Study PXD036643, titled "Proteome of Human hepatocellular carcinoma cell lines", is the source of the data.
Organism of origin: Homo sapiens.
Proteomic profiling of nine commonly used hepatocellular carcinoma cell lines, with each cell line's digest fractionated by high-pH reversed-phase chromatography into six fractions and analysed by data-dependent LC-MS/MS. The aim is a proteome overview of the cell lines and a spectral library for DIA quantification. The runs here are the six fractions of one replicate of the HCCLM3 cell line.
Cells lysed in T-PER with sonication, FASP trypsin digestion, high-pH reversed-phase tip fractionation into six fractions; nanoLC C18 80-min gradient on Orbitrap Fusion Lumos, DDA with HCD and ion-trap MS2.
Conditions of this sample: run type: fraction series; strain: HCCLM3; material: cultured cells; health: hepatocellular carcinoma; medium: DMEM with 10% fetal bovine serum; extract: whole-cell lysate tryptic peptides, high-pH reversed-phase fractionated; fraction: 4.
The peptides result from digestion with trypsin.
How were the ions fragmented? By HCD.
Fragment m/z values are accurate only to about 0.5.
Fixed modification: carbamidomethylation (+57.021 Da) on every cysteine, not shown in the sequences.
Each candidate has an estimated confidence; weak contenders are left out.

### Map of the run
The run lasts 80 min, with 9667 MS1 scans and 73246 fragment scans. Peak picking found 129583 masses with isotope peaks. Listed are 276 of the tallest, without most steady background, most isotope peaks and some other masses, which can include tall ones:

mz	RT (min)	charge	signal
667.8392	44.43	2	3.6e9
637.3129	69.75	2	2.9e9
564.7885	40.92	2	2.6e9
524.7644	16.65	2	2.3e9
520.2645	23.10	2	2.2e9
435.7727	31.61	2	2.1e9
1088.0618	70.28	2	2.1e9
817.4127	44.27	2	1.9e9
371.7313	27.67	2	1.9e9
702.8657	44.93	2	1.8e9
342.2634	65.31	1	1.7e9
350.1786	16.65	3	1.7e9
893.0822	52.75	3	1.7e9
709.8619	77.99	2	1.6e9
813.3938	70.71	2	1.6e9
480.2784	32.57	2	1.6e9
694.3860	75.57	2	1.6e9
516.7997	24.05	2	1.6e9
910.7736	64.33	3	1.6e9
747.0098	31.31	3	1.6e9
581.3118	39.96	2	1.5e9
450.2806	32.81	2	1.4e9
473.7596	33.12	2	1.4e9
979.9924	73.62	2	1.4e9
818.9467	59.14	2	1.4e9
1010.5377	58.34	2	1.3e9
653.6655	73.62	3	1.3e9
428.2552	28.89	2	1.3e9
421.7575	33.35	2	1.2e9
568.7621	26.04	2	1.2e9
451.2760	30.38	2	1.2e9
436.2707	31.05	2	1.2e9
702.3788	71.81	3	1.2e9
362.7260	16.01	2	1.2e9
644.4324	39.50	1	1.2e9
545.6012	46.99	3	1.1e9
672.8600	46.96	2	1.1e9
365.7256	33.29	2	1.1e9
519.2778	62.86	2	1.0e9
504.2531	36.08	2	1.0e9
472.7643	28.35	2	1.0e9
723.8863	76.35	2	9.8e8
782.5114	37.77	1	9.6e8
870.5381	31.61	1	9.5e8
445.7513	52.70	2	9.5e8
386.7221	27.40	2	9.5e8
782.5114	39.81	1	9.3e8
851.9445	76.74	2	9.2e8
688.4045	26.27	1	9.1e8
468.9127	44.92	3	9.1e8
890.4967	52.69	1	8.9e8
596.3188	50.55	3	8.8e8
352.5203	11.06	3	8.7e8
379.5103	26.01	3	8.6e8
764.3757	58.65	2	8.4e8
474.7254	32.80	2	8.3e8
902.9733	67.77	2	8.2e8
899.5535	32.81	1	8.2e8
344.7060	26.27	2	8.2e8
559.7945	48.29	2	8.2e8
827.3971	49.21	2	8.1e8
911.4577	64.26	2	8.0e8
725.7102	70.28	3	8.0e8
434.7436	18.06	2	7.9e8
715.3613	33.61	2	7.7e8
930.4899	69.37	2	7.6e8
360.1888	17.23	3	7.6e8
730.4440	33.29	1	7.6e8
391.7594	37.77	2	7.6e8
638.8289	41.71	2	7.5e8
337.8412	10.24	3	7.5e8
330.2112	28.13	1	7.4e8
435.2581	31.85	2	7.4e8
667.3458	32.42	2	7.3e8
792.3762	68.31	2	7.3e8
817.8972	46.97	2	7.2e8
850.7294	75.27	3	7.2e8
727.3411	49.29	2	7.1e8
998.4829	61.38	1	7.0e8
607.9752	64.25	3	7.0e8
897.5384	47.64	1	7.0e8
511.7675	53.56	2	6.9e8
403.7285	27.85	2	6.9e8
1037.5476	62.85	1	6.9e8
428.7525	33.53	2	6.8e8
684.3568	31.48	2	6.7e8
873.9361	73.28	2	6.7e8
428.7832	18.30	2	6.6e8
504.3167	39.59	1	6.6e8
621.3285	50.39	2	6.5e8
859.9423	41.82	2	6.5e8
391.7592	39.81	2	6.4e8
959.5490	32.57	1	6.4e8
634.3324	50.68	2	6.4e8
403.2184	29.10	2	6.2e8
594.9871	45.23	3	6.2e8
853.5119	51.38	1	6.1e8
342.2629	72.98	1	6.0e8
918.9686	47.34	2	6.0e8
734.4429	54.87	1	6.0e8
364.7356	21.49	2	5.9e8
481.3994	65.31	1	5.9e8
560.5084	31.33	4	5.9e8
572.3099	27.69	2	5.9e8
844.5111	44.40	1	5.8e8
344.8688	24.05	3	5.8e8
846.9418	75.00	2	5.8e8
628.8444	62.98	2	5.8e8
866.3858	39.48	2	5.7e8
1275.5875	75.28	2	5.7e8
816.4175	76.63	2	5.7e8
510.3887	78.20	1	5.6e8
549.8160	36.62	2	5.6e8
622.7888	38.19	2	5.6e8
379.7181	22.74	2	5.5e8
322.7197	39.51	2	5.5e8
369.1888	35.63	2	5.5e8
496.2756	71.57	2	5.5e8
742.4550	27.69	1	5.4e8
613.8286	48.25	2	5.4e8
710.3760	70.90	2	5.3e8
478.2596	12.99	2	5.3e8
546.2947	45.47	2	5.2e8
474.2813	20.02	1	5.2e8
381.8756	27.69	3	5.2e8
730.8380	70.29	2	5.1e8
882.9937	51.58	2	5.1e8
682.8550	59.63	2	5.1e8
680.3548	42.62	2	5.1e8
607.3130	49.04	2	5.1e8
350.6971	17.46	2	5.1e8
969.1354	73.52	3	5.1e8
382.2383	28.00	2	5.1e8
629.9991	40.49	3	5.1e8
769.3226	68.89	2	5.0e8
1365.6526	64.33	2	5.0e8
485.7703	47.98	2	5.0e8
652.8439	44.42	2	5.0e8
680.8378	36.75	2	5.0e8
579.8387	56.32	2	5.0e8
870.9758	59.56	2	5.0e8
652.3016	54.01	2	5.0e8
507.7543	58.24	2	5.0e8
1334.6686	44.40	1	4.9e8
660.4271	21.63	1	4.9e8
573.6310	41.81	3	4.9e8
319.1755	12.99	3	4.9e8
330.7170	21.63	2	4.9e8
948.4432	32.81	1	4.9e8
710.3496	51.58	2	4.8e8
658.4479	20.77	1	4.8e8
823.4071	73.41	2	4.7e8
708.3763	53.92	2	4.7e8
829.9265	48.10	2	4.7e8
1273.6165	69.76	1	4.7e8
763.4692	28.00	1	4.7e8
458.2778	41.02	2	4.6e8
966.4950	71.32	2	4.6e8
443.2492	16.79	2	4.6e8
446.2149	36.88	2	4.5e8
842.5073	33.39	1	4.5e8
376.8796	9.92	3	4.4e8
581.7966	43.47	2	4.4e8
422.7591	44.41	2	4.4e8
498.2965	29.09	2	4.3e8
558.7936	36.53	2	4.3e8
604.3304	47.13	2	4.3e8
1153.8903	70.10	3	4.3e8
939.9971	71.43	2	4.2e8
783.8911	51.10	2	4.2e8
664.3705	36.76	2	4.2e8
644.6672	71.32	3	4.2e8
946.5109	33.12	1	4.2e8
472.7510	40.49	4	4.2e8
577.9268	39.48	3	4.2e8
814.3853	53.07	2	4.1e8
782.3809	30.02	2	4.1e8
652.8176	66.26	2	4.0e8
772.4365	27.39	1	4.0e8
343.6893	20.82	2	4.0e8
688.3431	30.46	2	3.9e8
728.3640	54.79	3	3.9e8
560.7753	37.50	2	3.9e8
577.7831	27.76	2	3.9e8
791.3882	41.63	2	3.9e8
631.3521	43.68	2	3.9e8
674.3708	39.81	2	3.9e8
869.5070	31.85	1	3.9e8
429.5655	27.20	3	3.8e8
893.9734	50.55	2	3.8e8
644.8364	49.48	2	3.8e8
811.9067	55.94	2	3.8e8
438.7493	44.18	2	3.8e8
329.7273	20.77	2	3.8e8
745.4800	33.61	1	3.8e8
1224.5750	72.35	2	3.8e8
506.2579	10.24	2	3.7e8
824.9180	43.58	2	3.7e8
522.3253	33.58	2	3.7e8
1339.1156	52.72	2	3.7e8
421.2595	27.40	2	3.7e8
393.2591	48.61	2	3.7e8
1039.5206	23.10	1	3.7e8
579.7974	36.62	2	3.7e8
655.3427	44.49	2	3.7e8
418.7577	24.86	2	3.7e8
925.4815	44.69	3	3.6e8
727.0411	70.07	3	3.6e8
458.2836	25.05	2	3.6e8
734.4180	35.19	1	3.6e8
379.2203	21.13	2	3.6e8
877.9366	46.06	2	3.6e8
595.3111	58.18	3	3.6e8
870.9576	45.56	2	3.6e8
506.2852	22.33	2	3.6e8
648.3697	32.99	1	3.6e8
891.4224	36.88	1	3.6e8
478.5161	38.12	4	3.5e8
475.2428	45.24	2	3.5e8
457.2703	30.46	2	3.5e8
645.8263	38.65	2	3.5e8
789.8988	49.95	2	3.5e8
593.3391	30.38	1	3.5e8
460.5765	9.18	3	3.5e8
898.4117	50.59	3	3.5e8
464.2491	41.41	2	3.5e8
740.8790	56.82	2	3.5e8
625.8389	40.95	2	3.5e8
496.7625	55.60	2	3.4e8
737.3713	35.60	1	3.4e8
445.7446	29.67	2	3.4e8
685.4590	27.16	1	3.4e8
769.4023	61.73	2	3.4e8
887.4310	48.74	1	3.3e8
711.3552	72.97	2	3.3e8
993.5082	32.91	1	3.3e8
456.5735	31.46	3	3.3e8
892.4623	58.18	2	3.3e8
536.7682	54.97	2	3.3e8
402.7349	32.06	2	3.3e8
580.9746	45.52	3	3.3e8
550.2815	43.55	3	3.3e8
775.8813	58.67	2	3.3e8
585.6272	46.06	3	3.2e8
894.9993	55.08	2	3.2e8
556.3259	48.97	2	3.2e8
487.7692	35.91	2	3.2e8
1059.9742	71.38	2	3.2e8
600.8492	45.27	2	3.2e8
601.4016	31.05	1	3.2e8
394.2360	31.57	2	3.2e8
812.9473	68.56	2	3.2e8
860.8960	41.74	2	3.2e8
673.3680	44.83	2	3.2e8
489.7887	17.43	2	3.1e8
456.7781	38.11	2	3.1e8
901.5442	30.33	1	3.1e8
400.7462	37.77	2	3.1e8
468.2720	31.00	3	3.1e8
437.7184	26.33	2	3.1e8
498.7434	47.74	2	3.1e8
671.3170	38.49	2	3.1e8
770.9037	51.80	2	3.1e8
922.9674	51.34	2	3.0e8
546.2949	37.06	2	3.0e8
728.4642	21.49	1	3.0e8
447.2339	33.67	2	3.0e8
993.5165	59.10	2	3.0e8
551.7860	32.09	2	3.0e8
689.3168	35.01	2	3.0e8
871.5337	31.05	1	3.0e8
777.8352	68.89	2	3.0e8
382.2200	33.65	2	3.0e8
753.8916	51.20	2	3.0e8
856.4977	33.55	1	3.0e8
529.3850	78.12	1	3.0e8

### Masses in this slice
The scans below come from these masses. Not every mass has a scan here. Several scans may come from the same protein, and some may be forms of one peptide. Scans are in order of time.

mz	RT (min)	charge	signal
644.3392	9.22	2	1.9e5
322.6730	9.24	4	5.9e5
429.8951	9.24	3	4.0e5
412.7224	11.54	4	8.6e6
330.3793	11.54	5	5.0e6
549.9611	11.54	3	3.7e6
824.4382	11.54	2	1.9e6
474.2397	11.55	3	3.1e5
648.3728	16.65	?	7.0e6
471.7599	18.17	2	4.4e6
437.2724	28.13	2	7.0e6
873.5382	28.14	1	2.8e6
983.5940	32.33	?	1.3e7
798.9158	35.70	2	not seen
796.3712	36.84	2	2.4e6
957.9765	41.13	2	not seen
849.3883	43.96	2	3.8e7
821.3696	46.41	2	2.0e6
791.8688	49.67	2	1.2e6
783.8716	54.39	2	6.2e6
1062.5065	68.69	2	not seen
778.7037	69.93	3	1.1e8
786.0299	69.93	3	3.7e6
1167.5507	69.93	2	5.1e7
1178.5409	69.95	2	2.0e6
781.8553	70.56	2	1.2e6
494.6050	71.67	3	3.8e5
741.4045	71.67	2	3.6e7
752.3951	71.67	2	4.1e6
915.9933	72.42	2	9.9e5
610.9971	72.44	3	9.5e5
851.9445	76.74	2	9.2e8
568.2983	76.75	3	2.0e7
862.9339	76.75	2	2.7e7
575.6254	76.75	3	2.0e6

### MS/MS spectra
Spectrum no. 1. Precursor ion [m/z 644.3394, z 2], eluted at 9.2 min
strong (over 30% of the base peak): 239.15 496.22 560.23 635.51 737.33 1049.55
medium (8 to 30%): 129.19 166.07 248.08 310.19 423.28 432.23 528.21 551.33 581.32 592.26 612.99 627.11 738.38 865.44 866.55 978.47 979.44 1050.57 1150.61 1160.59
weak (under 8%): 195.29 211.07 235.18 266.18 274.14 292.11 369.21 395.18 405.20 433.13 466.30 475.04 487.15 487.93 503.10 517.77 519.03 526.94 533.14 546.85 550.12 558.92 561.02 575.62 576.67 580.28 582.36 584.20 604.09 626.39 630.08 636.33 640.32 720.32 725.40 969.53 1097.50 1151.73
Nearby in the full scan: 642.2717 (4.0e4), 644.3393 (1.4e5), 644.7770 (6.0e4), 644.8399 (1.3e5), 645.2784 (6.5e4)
Peptide: HTALKPHACPR
Probability: 99%
From: Flt3-interacting zinc finger protein 1 (FIZ1, Q96SL8)
Explained peaks:
- 432.23: y3 +CPR
- 503.10: y4 +A
- 640.32: y5 +H
- 737.33: y6 +P
- 369.21: y6^2+
- 865.44: y7 +K
- 978.47: y8 +L
- 1049.55: y9 +A
- 1150.61: y10 +T
- 239.15: b2 +HT
- 310.19: b3 +A
- 423.28: b4 +L
- 551.33: b5 +K
- 720.32: y6-NH3
- 292.11: b3-H2O
- 405.20: b4-H2O
- 211.07: a2
- 395.18: a4
- 635.51: parent-H2O^2+
- 738.38: y6 isotope
- 866.55: y7 isotope
- 979.44: y8 isotope
- 1050.57: y9 isotope
- 1151.73: y10 isotope

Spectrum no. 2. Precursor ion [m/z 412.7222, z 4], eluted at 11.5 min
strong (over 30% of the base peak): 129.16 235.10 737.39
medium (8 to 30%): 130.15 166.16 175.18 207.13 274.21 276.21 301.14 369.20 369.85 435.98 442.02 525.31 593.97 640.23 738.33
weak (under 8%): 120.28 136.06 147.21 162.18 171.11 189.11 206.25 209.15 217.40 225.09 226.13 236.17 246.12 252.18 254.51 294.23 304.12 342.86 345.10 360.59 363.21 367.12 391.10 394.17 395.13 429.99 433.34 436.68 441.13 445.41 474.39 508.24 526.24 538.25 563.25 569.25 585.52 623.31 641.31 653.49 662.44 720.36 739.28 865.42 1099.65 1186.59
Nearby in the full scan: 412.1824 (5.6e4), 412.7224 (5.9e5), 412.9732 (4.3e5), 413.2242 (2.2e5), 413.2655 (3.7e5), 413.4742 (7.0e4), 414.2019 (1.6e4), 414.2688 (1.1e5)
Peptide: VKPHSSFKPDNHVR
Probability: 99%
From: Protein PRRC2C (PRRC2C, Q9Y520)
Explained peaks:
- 175.18: y1 +R
- 274.21: y2 +V
- 206.25: y3^2+ +H
- 525.31: y4 +N
- 640.23: y5 +D
- 737.39: y6 +P
- 369.20: y6^2+
- 865.42: y7 +K
- 433.34: y7^2+
- 1099.65: y9 +SF
- 1186.59: y10 +S
- 593.97: y10^2+
- 662.44: y11^2+ +H
- 442.02: y11^3+
- 508.24: y4-NH3
- 623.31: y5-NH3
- 720.36: y6-NH3
- 435.98: y11-H2O^3+
- 526.24: y4 isotope
- 641.31: y5 isotope
- 738.33: y6 isotope

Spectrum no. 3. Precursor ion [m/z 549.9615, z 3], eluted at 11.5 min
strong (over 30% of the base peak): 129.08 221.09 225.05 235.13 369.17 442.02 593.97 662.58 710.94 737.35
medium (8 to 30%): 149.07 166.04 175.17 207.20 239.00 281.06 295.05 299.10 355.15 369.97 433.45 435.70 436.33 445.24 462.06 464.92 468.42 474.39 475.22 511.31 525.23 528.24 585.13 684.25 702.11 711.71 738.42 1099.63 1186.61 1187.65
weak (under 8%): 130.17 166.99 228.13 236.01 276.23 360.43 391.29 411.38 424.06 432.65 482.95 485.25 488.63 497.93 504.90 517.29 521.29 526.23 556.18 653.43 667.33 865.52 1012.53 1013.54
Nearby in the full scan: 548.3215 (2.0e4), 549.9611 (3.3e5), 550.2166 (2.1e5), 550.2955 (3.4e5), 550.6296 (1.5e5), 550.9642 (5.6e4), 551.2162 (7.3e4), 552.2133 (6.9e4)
The same neutral mass as scan 2, in a different charge state and at about the same time. The peaks in common include scan 2's y6^2+, y7, y7^2+, y9, y10, y10^2+, y11^2+ and y11^3+.
Peptide: VKPHSSFKPDNHVR
Probability: 99%
From: Protein PRRC2C (PRRC2C, Q9Y520)
Explained peaks:
- 175.17: y1 +R
- 411.38: y3 +HV
- 525.23: y4 +N
- 737.35: y6 +PD
- 369.17: y6^2+
- 865.52: y7 +K
- 433.45: y7^2+
- 1012.53: y8 +F
- 1099.63: y9 +S
- 1186.61: y10 +S
- 593.97: y10^2+
- 662.58: y11^2+ +H
- 442.02: y11^3+
- 710.94: y12^2+ +P
- 474.39: y12^3+
- 228.13: b2 +VK
- 462.06: b4 +PH
- 504.90: b9^2+
- 497.93: y8-H2O^2+
- 653.43: y11-H2O^2+
- 445.24: b4-NH3
- 521.29: a5
- 526.23: y4 isotope
- 738.42: y6 isotope
- 1013.54: y8 isotope
- 1187.65: y10 isotope

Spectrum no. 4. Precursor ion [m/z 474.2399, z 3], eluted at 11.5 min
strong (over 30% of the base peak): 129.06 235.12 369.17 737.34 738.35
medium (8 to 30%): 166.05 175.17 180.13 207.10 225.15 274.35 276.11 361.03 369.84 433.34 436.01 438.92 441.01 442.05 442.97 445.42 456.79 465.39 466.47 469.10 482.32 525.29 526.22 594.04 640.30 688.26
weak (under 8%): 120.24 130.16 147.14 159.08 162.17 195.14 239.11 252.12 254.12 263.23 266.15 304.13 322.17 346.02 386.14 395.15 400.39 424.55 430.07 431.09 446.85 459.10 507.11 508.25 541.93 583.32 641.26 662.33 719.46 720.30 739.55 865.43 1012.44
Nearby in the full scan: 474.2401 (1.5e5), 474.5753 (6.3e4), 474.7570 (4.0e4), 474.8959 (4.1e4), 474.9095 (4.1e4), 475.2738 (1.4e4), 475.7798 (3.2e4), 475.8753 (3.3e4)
Relative to scan 2, this peptide measures about 227.16 Da lighter. The peaks in common include that scan's y5, y6, y6^2+, y7, y7^2+, y10^2+, y11^2+ and y11^3+.
Peptide: PHSSFKPDNHVR
Probability: 99%
From: Protein PRRC2C (PRRC2C, Q9Y520)
Explained peaks:
- 175.17: y1 +R
- 525.29: y4 +NHV
- 263.23: y4^2+
- 640.30: y5 +D
- 737.34: y6 +P
- 369.17: y6^2+
- 865.43: y7 +K
- 433.34: y7^2+
- 1012.44: y8 +F
- 594.04: y10^2+ +SS
- 662.33: y11^2+ +H
- 442.05: y11^3+
- 235.12: b2 +PH
- 322.17: b3 +S
- 508.25: y4-NH3
- 304.13: b3-H2O
- 207.10: a2
- 526.22: y4 isotope
- 641.26: y5 isotope
- 738.35: y6 isotope

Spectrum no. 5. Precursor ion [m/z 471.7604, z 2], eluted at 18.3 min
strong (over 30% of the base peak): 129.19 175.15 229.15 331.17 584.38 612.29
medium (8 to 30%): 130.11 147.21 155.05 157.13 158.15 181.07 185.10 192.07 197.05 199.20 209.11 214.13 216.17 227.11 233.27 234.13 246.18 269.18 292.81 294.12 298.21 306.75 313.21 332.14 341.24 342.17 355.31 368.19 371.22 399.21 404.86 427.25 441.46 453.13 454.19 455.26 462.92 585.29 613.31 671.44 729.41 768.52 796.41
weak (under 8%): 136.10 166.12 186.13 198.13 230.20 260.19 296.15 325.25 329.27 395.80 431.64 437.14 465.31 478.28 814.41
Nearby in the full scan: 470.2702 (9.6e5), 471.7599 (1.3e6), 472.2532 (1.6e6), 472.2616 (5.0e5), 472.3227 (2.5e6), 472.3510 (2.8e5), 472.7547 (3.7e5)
Peptide: GRPGPFPSK
Probability: 99%
From: Protein PRRC2C (PRRC2C, Q9Y520)
Explained peaks:
- 147.21: y1 +K
- 234.13: y2 +S
- 331.17: y3 +P
- 478.28: y4 +F
- 729.41: y7 +PGP
- 214.13: b2 +GR
- 368.19: b4 +PG
- 465.31: b5 +P
- 612.29: b6 +F
- 796.41: b8 +PS
- 129.19: y1-H2O
- 216.17: y2-H2O
- 313.21: y3-H2O
- 197.05: b2-NH3
- 294.12: b3-NH3
- 462.92: parent-H2O^2+
- 613.31: b6 isotope

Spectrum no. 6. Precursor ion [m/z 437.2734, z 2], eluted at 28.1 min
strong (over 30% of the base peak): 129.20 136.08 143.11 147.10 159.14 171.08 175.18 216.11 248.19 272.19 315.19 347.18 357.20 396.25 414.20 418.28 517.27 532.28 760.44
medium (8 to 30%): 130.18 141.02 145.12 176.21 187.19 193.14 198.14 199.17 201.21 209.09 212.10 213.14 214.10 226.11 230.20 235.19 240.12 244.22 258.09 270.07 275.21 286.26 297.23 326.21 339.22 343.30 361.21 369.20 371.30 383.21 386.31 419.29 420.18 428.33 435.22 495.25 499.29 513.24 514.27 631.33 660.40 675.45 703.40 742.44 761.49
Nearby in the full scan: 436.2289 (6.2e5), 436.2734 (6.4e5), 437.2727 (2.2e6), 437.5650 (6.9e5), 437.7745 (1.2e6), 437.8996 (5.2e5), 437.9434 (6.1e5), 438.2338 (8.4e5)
Peptide: LGSVVAVTK
Probability: 99%
From: Exosome complex component 10 (EXOSC10, Q01780)
Explained peaks:
- 147.10: y1 +K
- 248.19: y2 +T
- 347.18: y3 +V
- 418.28: y4 +A
- 517.27: y5 +V
- 703.40: y7 +SV
- 760.44: y8 +G
- 171.08: b2 +LG
- 258.09: b3 +S
- 357.20: b4 +V
- 742.44: y8-H2O
- 240.12: b3-H2O
- 339.22: b4-H2O
- 143.11: a2
- 230.20: a3 or y2-H2O
- 499.29: y5-H2O or a6
- 428.33: parent-H2O^2+
- 419.29: y4 isotope
- 761.49: y8 isotope

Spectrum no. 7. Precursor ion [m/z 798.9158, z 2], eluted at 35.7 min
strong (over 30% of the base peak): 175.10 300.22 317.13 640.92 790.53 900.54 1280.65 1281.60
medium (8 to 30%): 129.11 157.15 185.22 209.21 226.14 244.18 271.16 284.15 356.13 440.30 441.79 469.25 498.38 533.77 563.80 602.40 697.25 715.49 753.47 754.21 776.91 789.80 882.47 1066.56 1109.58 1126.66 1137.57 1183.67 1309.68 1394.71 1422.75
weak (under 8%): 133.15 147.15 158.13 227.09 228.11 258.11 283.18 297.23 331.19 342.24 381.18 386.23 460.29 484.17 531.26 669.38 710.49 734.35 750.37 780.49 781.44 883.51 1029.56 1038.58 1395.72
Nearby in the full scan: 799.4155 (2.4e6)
Peptide: CRPGPEGQLAATALR
Probability: 99%
From: Rho guanine nucleotide exchange factor 1 (ARHGEF1, Q92888)
Explained peaks:
- 175.10: y1 +R
- 460.29: y4 +TAL
- 531.26: y5 +A
- 602.40: y6 +A
- 715.49: y7 +L
- 900.54: y9 +GQ
- 1029.56: y10 +E
- 1126.66: y11 +P
- 563.80: y11^2+
- 1183.67: y12 +G
- 1280.65: y13 +P
- 640.92: y13^2+
- 317.13: b2 +CR
- 697.25: b6
- 754.21: b7 +G
- 882.47: b8 +Q
- 498.38: b9^2+ +L
- 1066.56: b10 +A
- 533.77: b10^2+
- 1137.57: b11 +A
- 1309.68: b13 +TA
- 1422.75: b14 +L
- 157.15: y1-H2O
- 271.16: y2-NH3
- 342.24: y3-NH3
- 300.22: b2-NH3
- 133.15: a1
- 386.23: a3
- 669.38: a6
- 1038.58: a10
- 1394.71: a14
- 441.79: b8^2+ or y9-H2O^2+
- 1109.58: y11-NH3 or a11
- 789.80: parent-H2O^2+
- 1281.60: y13 isotope

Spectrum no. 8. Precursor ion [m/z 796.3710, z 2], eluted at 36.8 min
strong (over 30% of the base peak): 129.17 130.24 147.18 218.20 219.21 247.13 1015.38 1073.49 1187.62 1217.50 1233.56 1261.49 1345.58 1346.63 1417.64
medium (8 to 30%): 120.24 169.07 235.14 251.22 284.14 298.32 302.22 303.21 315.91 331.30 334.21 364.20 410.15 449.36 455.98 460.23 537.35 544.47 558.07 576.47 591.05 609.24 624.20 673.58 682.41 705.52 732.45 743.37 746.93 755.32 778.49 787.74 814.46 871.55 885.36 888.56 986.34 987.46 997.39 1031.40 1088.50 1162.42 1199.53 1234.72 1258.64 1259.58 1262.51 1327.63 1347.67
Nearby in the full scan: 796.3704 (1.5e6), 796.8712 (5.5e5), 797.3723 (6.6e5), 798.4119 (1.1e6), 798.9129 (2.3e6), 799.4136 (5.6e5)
Peptide: unassigned

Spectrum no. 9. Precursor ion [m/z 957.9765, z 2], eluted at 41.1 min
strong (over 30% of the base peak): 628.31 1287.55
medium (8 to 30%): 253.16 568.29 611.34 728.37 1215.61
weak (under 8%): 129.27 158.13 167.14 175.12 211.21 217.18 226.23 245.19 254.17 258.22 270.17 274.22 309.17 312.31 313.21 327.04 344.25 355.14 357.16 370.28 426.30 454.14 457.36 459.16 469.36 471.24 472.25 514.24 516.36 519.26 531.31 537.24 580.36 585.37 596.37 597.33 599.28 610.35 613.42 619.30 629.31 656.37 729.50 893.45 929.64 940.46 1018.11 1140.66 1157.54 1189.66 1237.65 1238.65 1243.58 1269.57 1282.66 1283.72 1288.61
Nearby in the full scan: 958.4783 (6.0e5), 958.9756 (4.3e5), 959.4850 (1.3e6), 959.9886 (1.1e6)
Peptide: LRPFVDGTAGASDPPCVR
Probability: 90%
From: Kinesin-like protein KIF22 (KIF22, Q14807)
Explained peaks:
- 175.12: y1 +R
- 274.22: y2 +V
- 531.31: y4 +PC
- 628.31: y5 +P
- 270.17: b2 +LR
- 728.37: b6
- 1287.55: b13
- 611.34: y5-NH3
- 253.16: b2-NH3
- 596.37: b5-NH3
- 1269.57: b13-H2O
- 585.37: a5
- 629.31: y5 isotope
- 729.50: b6 isotope
- 1288.61: b13 isotope

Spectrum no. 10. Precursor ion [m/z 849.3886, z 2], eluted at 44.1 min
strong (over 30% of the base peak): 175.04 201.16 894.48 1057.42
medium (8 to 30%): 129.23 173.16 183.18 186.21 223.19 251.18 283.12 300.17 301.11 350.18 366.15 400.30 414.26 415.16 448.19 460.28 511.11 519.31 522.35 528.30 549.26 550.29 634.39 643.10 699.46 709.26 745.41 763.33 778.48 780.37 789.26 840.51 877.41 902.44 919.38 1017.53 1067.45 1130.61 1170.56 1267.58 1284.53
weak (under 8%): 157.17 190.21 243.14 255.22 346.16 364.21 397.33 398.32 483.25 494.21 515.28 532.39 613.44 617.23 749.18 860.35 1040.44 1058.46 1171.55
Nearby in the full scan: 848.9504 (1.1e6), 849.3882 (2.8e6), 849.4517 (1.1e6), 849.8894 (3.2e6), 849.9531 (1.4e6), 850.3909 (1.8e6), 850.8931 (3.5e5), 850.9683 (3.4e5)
Peptide: SQMATERDLM(ox)AWSR
Probability: 50%
Next best: SQM(ox)ATERDLMAWSR (prob. 5%)
The fragments leave the site open.
From: Bromodomain and WD repeat-containing protein 3 (BRWD3, Q6RI45), if the peptide is right
Explained peaks (first sequence):
- 175.04: y1 +R
- 448.19: y3 +WS
- 894.48: y7
- 919.38: b8
- 460.28: b8^2+
- 157.17: y1-H2O
- 877.41: y7-NH3
- 400.30: b4-H2O
- 902.44: b8-NH3
- 519.31: y4 or b5
- 840.51: parent-H2O^2+

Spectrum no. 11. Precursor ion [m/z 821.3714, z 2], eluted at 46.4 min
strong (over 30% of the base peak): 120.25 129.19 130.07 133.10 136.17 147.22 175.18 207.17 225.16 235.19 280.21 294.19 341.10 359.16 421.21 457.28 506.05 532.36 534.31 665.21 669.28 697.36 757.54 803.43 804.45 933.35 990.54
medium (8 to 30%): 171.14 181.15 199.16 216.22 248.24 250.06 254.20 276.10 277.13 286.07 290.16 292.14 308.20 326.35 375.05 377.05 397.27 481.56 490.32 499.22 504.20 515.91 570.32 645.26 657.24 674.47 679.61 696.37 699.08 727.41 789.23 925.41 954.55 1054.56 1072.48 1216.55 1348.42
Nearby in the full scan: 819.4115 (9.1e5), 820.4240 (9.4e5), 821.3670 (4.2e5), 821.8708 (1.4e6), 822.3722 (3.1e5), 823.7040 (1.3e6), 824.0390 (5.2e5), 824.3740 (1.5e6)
Peptide: ESCFQGPHELYFK
Probability: 99%
From: Isoform 2 of Bifunctional UDP-N-acetylglucosamine 2-epimerase/N-acetylmannosamine kinase (GNE, Q9Y223-2)
Explained peaks:
- 147.22: y1 +K
- 294.19: y2 +F
- 457.28: y3 +Y
- 570.32: y4 +L
- 933.35: y7 +PHE
- 990.54: y8 +G
- 377.05: b3 +ESC
- 1072.48: b9
- 1348.42: b11 +LY
- 129.19: y1-H2O
- 276.10: y2-H2O
- 199.16: b2-H2O
- 359.16: b3-H2O
- 506.05: b4-H2O
- 789.23: b7-NH3
- 925.41: b8-H2O
- 1054.56: b9-H2O
- 120.25: imm F
- 136.17: imm Y

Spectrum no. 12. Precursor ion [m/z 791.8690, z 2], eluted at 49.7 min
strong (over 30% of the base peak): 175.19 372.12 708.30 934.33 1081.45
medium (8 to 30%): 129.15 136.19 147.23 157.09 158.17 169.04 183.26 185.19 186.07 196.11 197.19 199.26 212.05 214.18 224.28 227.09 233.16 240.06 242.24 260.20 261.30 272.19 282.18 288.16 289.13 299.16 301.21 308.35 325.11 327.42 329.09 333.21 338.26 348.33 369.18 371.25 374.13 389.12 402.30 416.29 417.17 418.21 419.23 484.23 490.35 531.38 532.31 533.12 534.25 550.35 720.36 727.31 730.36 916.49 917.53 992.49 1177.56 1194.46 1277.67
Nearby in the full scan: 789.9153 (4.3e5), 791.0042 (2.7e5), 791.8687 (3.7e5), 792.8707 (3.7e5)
Peptide: QIM(ox)IFPEGTCTNR
Probability: 99%
From: Lysophosphatidylcholine acyltransferase 1 (LPCAT1, Q8NF37)
Explained peaks:
- 175.19: y1 +R
- 289.13: y2 +N
- 550.35: y4 +CT
- 708.30: y6 +GT
- 419.23: y7^2+ +E
- 934.33: y8 +P
- 1081.45: y9 +F
- 1194.46: y10 +I
- 242.24: b2 +QI
- 389.12: b3 +M(ox)
- 157.09: y1-H2O
- 158.17: y1-NH3
- 272.19: y2-NH3
- 1177.56: y10-NH3
- 371.25: b3-H2O
- 372.12: b3-NH3
- 484.23: b4-H2O
- 214.18: a2
- 532.31: y4-H2O or y9-H2O^2+

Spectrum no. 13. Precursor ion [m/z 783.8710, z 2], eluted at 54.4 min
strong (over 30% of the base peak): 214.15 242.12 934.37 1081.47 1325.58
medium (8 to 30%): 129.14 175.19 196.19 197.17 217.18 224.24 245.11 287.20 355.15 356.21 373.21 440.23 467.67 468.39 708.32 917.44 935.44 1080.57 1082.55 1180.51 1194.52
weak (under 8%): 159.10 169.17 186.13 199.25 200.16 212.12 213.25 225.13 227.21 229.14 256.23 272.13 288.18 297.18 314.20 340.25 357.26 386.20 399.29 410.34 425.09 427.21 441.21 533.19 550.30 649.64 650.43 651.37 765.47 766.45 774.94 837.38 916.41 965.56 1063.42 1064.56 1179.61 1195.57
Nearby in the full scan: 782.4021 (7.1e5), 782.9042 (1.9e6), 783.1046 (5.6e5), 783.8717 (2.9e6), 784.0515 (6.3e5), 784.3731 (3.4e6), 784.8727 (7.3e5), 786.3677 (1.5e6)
Against scan 12, this peptide measures about 16.00 Da lighter. The peaks in common include that scan's b2, y1, y4, y6, y8, y9 and y10. Shifted by that mass: scan 12's b3 to 373.21.
Peptide: QIMIFPEGTCTNR
Probability: 99%
From: Lysophosphatidylcholine acyltransferase 1 (LPCAT1, Q8NF37)
Explained peaks:
- 175.19: y1 +R
- 550.30: y4 +CTN
- 651.37: y5 +T
- 708.32: y6 +G
- 837.38: y7 +E
- 934.37: y8 +P
- 467.67: y8^2+
- 1081.47: y9 +F
- 1194.52: y10 +I
- 1325.58: y11 +M
- 242.12: b2 +QI
- 373.21: b3 +M
- 272.13: y2-NH3
- 533.19: y4-NH3
- 917.44: y8-NH3
- 1063.42: y9-H2O
- 224.24: b2-H2O
- 355.15: b3-H2O
- 214.15: a2
- 774.94: parent-H2O^2+
- 935.44: y8 isotope
- 1082.55: y9 isotope
- 1195.57: y10 isotope

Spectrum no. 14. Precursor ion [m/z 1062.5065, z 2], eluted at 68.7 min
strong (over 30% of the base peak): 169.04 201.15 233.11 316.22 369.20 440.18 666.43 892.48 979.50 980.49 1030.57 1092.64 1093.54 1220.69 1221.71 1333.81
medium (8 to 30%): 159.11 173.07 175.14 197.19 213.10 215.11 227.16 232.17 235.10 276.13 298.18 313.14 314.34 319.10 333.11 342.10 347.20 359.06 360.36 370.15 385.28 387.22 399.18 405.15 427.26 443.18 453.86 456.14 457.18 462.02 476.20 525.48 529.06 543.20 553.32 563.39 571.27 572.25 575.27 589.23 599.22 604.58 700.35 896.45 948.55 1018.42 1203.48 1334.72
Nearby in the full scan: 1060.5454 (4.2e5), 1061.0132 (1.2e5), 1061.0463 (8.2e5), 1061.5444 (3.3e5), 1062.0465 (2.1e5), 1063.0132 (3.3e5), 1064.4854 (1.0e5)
Peptide: AEDCWELQISPELLAHGR
Probability: 99%
From: Kinesin-like protein KIF22 (KIF22, Q14807)
Explained peaks:
- 175.14: y1 +R
- 232.17: y2 +G
- 369.20: y3 +H
- 440.18: y4 +A
- 553.32: y5 +L
- 666.43: y6 +L
- 892.48: y8 +PE
- 979.50: y9 +S
- 1092.64: y10 +I
- 1220.69: y11 +Q
- 1333.81: y12 +L
- 201.15: b2 +AE
- 316.22: b3 +D
- 476.20: b4 +C
- 215.11: y2-NH3
- 298.18: b3-H2O
- 173.07: a2
- 159.11: imm W
- 980.49: y9 isotope
- 1093.54: y10 isotope
- 1221.71: y11 isotope
- 1334.72: y12 isotope

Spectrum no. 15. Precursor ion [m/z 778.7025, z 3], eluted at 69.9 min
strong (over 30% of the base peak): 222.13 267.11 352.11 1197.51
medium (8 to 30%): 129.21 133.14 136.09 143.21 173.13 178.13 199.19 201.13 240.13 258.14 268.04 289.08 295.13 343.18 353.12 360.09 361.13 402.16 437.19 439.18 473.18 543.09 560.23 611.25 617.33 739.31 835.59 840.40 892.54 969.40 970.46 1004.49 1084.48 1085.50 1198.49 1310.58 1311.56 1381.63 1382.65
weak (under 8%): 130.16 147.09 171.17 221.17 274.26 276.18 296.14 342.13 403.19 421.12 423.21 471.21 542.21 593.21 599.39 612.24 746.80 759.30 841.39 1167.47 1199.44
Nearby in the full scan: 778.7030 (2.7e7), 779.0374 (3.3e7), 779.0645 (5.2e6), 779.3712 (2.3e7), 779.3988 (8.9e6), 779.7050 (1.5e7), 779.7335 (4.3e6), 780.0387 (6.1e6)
Peptide: MYGISLCQAILDETKGDYEK
Probability: 99%
From: Annexin A1 (ANXA1, P04083)
Explained peaks:
- 147.09: y1 +K
- 276.18: y2 +E
- 439.18: y3 +Y
- 611.25: y5 +GD
- 739.31: y6 +K
- 840.40: y7 +T
- 969.40: y8 +E
- 1084.48: y9 +D
- 1197.51: y10 +L
- 599.39: y10^2+
- 1310.58: y11 +I
- 1381.63: y12 +A
- 835.59: y14^2+ +CQ
- 295.13: b2 +MY
- 352.11: b3 +G
- 258.14: y2-H2O
- 421.12: y3-H2O
- 593.21: y5-H2O
- 560.23: b10-H2O^2+
- 267.11: a2
- 437.19: a4
- 136.09: imm Y
- 353.12: b3 isotope
- 612.24: y5 isotope
- 841.39: y7 isotope
- 970.46: y8 isotope
- 1085.50: y9 isotope
- 1198.49: y10 isotope
- 1311.56: y11 isotope
- 1382.65: y12 isotope

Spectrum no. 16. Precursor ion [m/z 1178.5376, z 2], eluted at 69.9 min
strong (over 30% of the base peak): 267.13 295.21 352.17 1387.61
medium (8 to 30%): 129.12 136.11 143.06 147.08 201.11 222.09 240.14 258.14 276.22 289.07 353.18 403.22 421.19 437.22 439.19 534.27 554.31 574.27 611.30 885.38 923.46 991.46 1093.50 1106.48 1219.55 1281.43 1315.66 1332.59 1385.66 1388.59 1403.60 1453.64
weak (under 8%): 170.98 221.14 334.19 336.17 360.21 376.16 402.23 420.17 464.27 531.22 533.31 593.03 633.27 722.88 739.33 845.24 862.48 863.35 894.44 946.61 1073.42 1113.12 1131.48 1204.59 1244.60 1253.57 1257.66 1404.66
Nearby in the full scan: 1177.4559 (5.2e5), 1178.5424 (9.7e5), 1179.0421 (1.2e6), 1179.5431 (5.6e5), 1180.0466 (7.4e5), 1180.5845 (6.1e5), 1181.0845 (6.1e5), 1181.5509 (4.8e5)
Against scan 15, this peptide measures about 21.97 Da heavier. The peaks in common include that scan's b2, b3, y1, y2, y3, y5 and y6. Moved by the same mass: scan 15's y8 to 991.46, y9 to 1106.48, y10 to 1219.55, y11 to 1332.59, y12 to 1403.60.
Peptide: MYGISLCQAILDETKGDYEK + a sodium ion in place of a proton (+21.982 Da) (site open)
Probability: 90%
From: Annexin A1 (ANXA1, P04083)
Explained peaks:
- 147.08: y1 +K
- 276.22: y2 +E
- 439.19: y3 +Y
- 554.31: y4 +D
- 611.30: y5 +G
- 739.33: y6 +K
- 991.46: y8 +E(na)T
- 1106.48: y9 +D
- 1219.55: y10 +L
- 1332.59: y11 +I
- 1403.60: y12 +A
- 946.61: y16^2+
- 1113.12: y19^2+ +YGI
- 295.21: b2 +MY
- 352.17: b3 +G
- 129.12: y1-H2O
- 258.14: y2-H2O
- 421.19: y3-H2O
- 1315.66: y11-NH3
- 1385.66: y12-H2O
- 334.19: b3-H2O
- 534.27: b5-H2O
- 267.13: a2
- 437.22: a4
- 136.11: imm Y
- 353.18: b3 isotope
- 1404.66: y12 isotope

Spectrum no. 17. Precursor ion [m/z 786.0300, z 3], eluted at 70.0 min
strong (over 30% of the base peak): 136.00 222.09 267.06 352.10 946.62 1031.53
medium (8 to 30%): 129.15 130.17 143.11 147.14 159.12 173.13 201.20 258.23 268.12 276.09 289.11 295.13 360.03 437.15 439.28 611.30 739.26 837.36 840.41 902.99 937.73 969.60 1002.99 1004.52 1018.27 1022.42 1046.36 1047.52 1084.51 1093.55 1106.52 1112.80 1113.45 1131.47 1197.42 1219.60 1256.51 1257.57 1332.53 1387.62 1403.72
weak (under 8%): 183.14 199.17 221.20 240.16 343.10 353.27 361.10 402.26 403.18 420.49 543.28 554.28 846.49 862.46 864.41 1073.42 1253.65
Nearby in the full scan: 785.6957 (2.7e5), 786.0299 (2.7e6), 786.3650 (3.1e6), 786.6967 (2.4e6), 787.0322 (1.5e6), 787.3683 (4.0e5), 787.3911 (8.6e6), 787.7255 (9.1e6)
The same neutral mass as scan 16, at another charge and at about the same time. A modification may sit on another residue here, which would move the fragments between the two sites. Recurring here: that scan's y5, y6, y9, y10, y11, y12, y16^2+ and y19^2+.
Peptide: MYGISLCQAILDETKGDYEK with a sodium ion in place of a proton (+21.982 Da); the site is not settled
Probability: 90%
From: Annexin A1 (ANXA1, P04083)
Explained peaks:
- 147.14: y1 +K
- 276.09: y2 +E
- 439.28: y3 +Y
- 554.28: y4 +D
- 611.30: y5 +G
- 739.26: y6 +K
- 840.41: y7 +T
- 969.60: y8 +E
- 1106.52: y9 +D(na)
- 1219.60: y10 +L
- 1332.53: y11 +I
- 1403.72: y12 +A
- 846.49: y14^2+ +CQ
- 902.99: y15^2+ +L
- 946.62: y16^2+ +S
- 1002.99: y17^2+ +I
- 1031.53: y18^2+ +G
- 1113.45: y19^2+ +Y
- 295.13: b2 +MY
- 352.10: b3 +G
- 1387.62: b12
- 129.15: y1-H2O
- 258.23: y2-H2O
- 837.36: y14-H2O^2+
- 864.41: b15-H2O^2+
- 267.06: a2
- 136.00: imm Y
- 353.27: b3 isotope

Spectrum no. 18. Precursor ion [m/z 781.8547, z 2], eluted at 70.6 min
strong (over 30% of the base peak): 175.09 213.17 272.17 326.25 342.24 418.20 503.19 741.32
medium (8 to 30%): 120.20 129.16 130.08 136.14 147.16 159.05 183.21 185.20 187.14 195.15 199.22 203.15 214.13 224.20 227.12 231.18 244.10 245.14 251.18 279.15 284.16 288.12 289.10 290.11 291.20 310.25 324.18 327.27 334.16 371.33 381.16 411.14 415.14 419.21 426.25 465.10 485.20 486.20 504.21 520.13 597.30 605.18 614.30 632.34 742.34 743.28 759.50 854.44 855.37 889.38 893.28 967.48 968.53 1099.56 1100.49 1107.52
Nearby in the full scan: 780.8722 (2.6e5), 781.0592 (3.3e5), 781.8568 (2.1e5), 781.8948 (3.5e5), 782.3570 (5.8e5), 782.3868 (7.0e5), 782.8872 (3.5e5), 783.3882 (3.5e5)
Peptide: N(deam)AFMMLIHADQDR
Probability: 95%
From: Coatomer subunit beta (COPB1, P53618)
Explained peaks:
- 175.09: y1 +R
- 418.20: y3 +QD
- 741.32: y6 +HAD
- 371.33: y6^2+
- 854.44: y7 +I
- 967.48: y8 +L
- 187.14: b2 +N(deam)A
- 334.16: b3 +F
- 465.10: b4 +M
- 272.17: y2-H2O
- 159.05: a2
- 120.20: imm F

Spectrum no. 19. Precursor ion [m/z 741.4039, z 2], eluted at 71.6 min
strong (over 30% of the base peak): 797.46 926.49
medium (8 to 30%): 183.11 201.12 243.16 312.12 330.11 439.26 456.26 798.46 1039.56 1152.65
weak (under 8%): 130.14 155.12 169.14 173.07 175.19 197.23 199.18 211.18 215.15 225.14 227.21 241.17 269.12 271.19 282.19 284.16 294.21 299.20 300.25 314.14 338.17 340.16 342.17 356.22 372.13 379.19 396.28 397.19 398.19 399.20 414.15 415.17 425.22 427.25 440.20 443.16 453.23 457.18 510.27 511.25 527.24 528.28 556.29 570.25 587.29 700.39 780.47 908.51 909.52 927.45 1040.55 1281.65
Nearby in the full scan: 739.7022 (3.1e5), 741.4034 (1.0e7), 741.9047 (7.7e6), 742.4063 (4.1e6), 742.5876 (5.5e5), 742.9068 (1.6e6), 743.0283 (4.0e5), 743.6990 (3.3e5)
Peptide: EAELLEPLMPAIR
Probability: 99%
From: Coatomer subunit beta (COPB1, P53618)
Explained peaks:
- 175.19: y1 +R
- 456.26: y4 +PAI
- 587.29: y5 +M
- 700.39: y6 +L
- 797.46: y7 +P
- 926.49: y8 +E
- 1039.56: y9 +L
- 1152.65: y10 +L
- 1281.65: y11 +E
- 201.12: b2 +EA
- 330.11: b3 +E
- 443.16: b4 +L
- 556.29: b5 +L
- 271.19: y2-NH3
- 342.17: y3-NH3
- 439.26: y4-NH3
- 570.25: y5-NH3
- 780.47: y7-NH3
- 908.51: y8-H2O
- 511.25: y9-H2O^2+
- 183.11: b2-H2O
- 312.12: b3-H2O
- 425.22: b4-H2O
- 173.07: a2
- 415.17: a4
- 528.28: a5
- 440.20: y4-NH3 isotope
- 457.18: y4 isotope
- 798.46: y7 isotope
- 927.45: y8 isotope
- 1040.55: y9 isotope

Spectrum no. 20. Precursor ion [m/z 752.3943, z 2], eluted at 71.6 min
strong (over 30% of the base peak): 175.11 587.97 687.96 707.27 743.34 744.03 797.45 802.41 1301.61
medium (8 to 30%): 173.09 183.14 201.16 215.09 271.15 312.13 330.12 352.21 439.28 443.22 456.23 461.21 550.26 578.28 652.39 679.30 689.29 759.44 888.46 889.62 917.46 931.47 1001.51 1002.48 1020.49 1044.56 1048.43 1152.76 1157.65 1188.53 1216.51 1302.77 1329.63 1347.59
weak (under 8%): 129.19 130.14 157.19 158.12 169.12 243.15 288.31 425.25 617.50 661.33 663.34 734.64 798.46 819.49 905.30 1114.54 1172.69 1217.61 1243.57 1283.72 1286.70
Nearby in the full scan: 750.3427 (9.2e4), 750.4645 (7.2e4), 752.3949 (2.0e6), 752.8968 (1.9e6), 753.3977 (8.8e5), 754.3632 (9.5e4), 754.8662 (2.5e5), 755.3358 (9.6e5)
Relative to scan 19, the neutral mass is about 21.98 Da heavier. The peaks in common include that scan's b2, b3, b4, y1, y4 and y7.
Peptide: EAELLEPLMPAIR with a sodium ion in place of a proton (+21.982 Da) (unlocalised)
Probability: 90%
From: Coatomer subunit beta (COPB1, P53618)
Explained peaks:
- 175.11: y1 +R
- 288.31: y2 +I
- 456.23: y4 +PA
- 797.45: y7 +PLM
- 587.97: y10^2+ +LLE(na)
- 652.39: y11^2+ +E
- 687.96: y12^2+ +A
- 201.16: b2 +EA
- 330.12: b3 +E
- 443.22: b4 +L
- 707.27: b6 +LE(na)
- 917.46: b8 +PL
- 1048.43: b9 +M
- 1216.51: b11 +PA
- 1329.63: b12 +I
- 157.19: y1-H2O
- 158.12: y1-NH3
- 271.15: y2-NH3
- 439.28: y4-NH3
- 931.47: y8-NH3
- 1044.56: y9-NH3
- 1157.65: y10-NH3
- 1286.70: y11-NH3
- 183.14: b2-H2O
- 312.13: b3-H2O
- 425.25: b4-H2O
- 689.29: b6-H2O
- 173.09: a2
- 1020.49: a9
- 1188.53: a11
- 743.34: parent-H2O^2+
- 798.46: y7 isotope
- 1217.61: b11 isotope

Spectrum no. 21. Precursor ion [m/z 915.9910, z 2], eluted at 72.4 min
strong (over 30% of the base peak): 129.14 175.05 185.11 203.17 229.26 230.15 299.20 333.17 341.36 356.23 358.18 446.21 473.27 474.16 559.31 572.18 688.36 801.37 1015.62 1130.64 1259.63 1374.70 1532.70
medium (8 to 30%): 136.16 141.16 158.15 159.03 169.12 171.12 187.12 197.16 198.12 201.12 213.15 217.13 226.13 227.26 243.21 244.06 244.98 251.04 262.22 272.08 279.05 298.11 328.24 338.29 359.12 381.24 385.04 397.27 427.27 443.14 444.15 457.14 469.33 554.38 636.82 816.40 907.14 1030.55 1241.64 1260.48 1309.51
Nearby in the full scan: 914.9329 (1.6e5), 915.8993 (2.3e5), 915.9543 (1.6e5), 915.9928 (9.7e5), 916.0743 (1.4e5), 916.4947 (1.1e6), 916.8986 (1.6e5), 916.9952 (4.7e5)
Peptide: KGLGTDEDTLIEILASR
Probability: 99%
From: Annexin A1 (ANXA1, P04083)
Explained peaks:
- 175.05: y1 +R
- 262.22: y2 +S
- 333.17: y3 +A
- 446.21: y4 +L
- 559.31: y5 +I
- 688.36: y6 +E
- 801.37: y7 +I
- 1015.62: y9 +TL
- 1130.64: y10 +D
- 1259.63: y11 +E
- 1374.70: y12 +D
- 1532.70: y14 +GT
- 299.20: b3 +KGL
- 356.23: b4 +G
- 457.14: b5 +T
- 572.18: b6 +D
- 816.40: b8 +ED
- 1030.55: b10 +TL
- 636.82: b12^2+ +IE
- 244.06: y2-H2O
- 1241.64: y11-H2O
- 169.12: b2-NH3
- 338.29: b4-H2O
- 554.38: b6-H2O
- 328.24: a4
- 158.15: a2 or y1-NH3
- 907.14: parent-H2O^2+
- 1260.48: y11 isotope

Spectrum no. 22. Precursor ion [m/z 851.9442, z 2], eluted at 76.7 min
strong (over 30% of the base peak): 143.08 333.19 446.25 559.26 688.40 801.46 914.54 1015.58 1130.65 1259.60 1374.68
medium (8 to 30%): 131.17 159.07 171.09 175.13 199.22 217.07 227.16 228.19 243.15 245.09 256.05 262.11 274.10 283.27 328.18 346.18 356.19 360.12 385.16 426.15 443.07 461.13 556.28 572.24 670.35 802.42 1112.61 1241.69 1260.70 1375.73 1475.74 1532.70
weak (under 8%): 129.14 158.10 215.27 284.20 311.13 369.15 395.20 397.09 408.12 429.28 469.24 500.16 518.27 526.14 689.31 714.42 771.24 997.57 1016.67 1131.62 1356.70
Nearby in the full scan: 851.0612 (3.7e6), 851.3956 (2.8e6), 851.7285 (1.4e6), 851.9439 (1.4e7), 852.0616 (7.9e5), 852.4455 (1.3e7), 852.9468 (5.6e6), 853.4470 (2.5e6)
Against scan 21, this peptide measures about 128.09 Da lighter. The peaks in common include scan 21's y5, y6, y7, y9, y10, y11, y12 and y14. Shifted by that mass: scan 21's b3 to 171.09 (b2 here), b4 to 228.19 (b3 here).
Peptide: GLGTDEDTLIEILASR
Probability: 99%
From: Annexin A1 (ANXA1, P04083)
Explained peaks:
- 175.13: y1 +R
- 262.11: y2 +S
- 333.19: y3 +A
- 446.25: y4 +L
- 559.26: y5 +I
- 688.40: y6 +E
- 801.46: y7 +I
- 914.54: y8 +L
- 1015.58: y9 +T
- 1130.65: y10 +D
- 1259.60: y11 +E
- 1374.68: y12 +D
- 1475.74: y13 +T
- 1532.70: y14 +G
- 171.09: b2 +GL
- 228.19: b3 +G
- 158.10: y1-NH3
- 245.09: y2-NH3
- 429.28: y4-NH3
- 1112.61: y10-H2O
- 1241.69: y11-H2O
- 1356.70: y12-H2O
- 311.13: b4-H2O
- 426.15: b5-H2O
- 771.24: b8-H2O
- 143.08: a2
- 670.35: y6-H2O or b7-H2O
- 689.31: y6 isotope
- 802.42: y7 isotope
- 1016.67: y9 isotope
- 1131.62: y10 isotope
- 1260.70: y11 isotope
- 1375.73: y12 isotope

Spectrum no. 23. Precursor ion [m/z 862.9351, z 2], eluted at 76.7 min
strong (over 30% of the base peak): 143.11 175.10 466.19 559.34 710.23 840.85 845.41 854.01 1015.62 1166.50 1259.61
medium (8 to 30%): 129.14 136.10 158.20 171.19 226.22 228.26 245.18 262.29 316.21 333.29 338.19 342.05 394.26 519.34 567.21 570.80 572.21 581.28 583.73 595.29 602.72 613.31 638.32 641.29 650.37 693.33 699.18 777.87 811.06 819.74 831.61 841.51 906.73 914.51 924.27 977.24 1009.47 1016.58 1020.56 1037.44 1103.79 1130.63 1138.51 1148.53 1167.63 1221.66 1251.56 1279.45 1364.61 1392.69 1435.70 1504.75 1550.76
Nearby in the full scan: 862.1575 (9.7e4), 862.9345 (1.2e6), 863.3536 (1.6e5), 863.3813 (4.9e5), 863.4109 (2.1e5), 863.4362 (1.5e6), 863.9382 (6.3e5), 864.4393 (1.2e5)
Compared with scan 22, the neutral mass is about 21.98 Da heavier. Recurring here: that scan's b3, y1, y3, y5, y8, y9, y10 and y11.
Peptide: GLGTDEDTLIEILASR with a sodium ion in place of a proton (+21.982 Da); the site is not settled
Probability: 90%
From: Annexin A1 (ANXA1, P04083)
Explained peaks:
- 175.10: y1 +R
- 333.29: y3 +AS
- 559.34: y5 +IL
- 914.51: y8 +LIE
- 1015.62: y9 +T
- 1130.63: y10 +D
- 1259.61: y11 +E
- 777.87: y14^2+ +GTD(na)
- 171.19: b2 +GL
- 228.26: b3 +G
- 466.19: b5 +TD(na)
- 595.29: b6 +E
- 710.23: b7 +D
- 924.27: b9 +TL
- 1037.44: b10 +I
- 1166.50: b11 +E
- 1279.45: b12 +I
- 1392.69: b13 +L
- 1550.76: b15 +AS
- 245.18: y2-NH3
- 316.21: y3-NH3
- 1148.53: b11-H2O
- 143.11: a2
- 567.21: a6
- 1009.47: a10
- 1138.51: a11
- 1251.56: a12
- 1435.70: a14
- 854.01: parent-H2O^2+
- 1016.58: y9 isotope
- 1167.63: b11 isotope

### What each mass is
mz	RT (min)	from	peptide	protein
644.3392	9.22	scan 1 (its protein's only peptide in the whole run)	HTALKPHACPR	FIZ1 (rests on one peptide)
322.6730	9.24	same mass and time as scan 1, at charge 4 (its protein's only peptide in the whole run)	HTALKPHACPR	FIZ1 (rests on one peptide)
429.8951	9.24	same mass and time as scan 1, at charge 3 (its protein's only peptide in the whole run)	HTALKPHACPR	FIZ1 (rests on one peptide)
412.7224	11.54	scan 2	VKPHSSFKPDNHVR	PRRC2C
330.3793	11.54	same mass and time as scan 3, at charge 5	VKPHSSFKPDNHVR	PRRC2C
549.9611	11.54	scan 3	VKPHSSFKPDNHVR	PRRC2C
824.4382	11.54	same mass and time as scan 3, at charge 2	VKPHSSFKPDNHVR	PRRC2C
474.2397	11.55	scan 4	PHSSFKPDNHVR	PRRC2C
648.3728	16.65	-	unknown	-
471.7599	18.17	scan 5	GRPGPFPSK	PRRC2C
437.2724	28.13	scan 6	LGSVVAVTK	EXOSC10
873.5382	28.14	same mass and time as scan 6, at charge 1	LGSVVAVTK	EXOSC10
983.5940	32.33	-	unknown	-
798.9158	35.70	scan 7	CRPGPEGQLAATALR	ARHGEF1
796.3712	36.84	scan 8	unknown	-
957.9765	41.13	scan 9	LRPFVDGTAGASDPPCVR	KIF22
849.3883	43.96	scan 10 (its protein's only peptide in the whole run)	SQMATERDLM(ox)AWSR (only a guess)	BRWD3, if the peptide is right (rests on one peptide)
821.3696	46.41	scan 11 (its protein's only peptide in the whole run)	ESCFQGPHELYFK	GNE (rests on one peptide)
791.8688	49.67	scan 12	QIM(ox)IFPEGTCTNR	LPCAT1
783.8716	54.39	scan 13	QIMIFPEGTCTNR	LPCAT1
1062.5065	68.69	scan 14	AEDCWELQISPELLAHGR	KIF22
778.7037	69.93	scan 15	MYGISLCQAILDETKGDYEK	ANXA1
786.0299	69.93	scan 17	MYGISLCQAILDETKGDYEK, carrying a sodium ion in place of a proton (+21.982 Da) at an undetermined site	ANXA1
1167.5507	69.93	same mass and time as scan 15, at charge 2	MYGISLCQAILDETKGDYEK	ANXA1
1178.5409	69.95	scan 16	MYGISLCQAILDETKGDYEK with a sodium ion in place of a proton (+21.982 Da); the site is not settled	ANXA1
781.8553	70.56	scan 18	N(deam)AFMMLIHADQDR	COPB1
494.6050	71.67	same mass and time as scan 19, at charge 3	EAELLEPLMPAIR	COPB1
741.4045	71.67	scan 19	EAELLEPLMPAIR	COPB1
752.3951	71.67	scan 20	EAELLEPLMPAIR with a sodium ion in place of a proton (+21.982 Da); the site is not settled	COPB1
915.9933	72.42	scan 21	KGLGTDEDTLIEILASR	ANXA1
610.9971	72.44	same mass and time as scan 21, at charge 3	KGLGTDEDTLIEILASR	ANXA1
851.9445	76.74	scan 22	GLGTDEDTLIEILASR	ANXA1
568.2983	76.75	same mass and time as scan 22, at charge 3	GLGTDEDTLIEILASR	ANXA1
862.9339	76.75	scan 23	GLGTDEDTLIEILASR with a sodium ion in place of a proton (+21.982 Da); the site is not settled	ANXA1
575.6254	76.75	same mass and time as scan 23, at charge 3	GLGTDEDTLIEILASR plus a sodium ion in place of a proton (+21.982 Da), site not determined	ANXA1

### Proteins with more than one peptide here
- Scans 2, 3, 4 and 5: 3 peptides of Protein PRRC2C (PRRC2C, Q9Y520). These scans cover residues 427-435 and 1299-1312 of its 2896 residues.
- Scans 9 and 14: 2 peptides of Kinesin-like protein KIF22 (KIF22, Q14807). These scans cover residues 50-67 and 572-589 of its 665 residues.
- Scans 15, 16, 17, 21, 22 and 23: 3 peptides of Annexin A1 (ANXA1, P04083). These scans cover residues 128-144 and 318-337 of its 346 residues.
- Scans 18, 19 and 20: 2 peptides of Coatomer subunit beta (COPB1, P53618). These scans cover residues 129-141 and 192-204 of its 953 residues.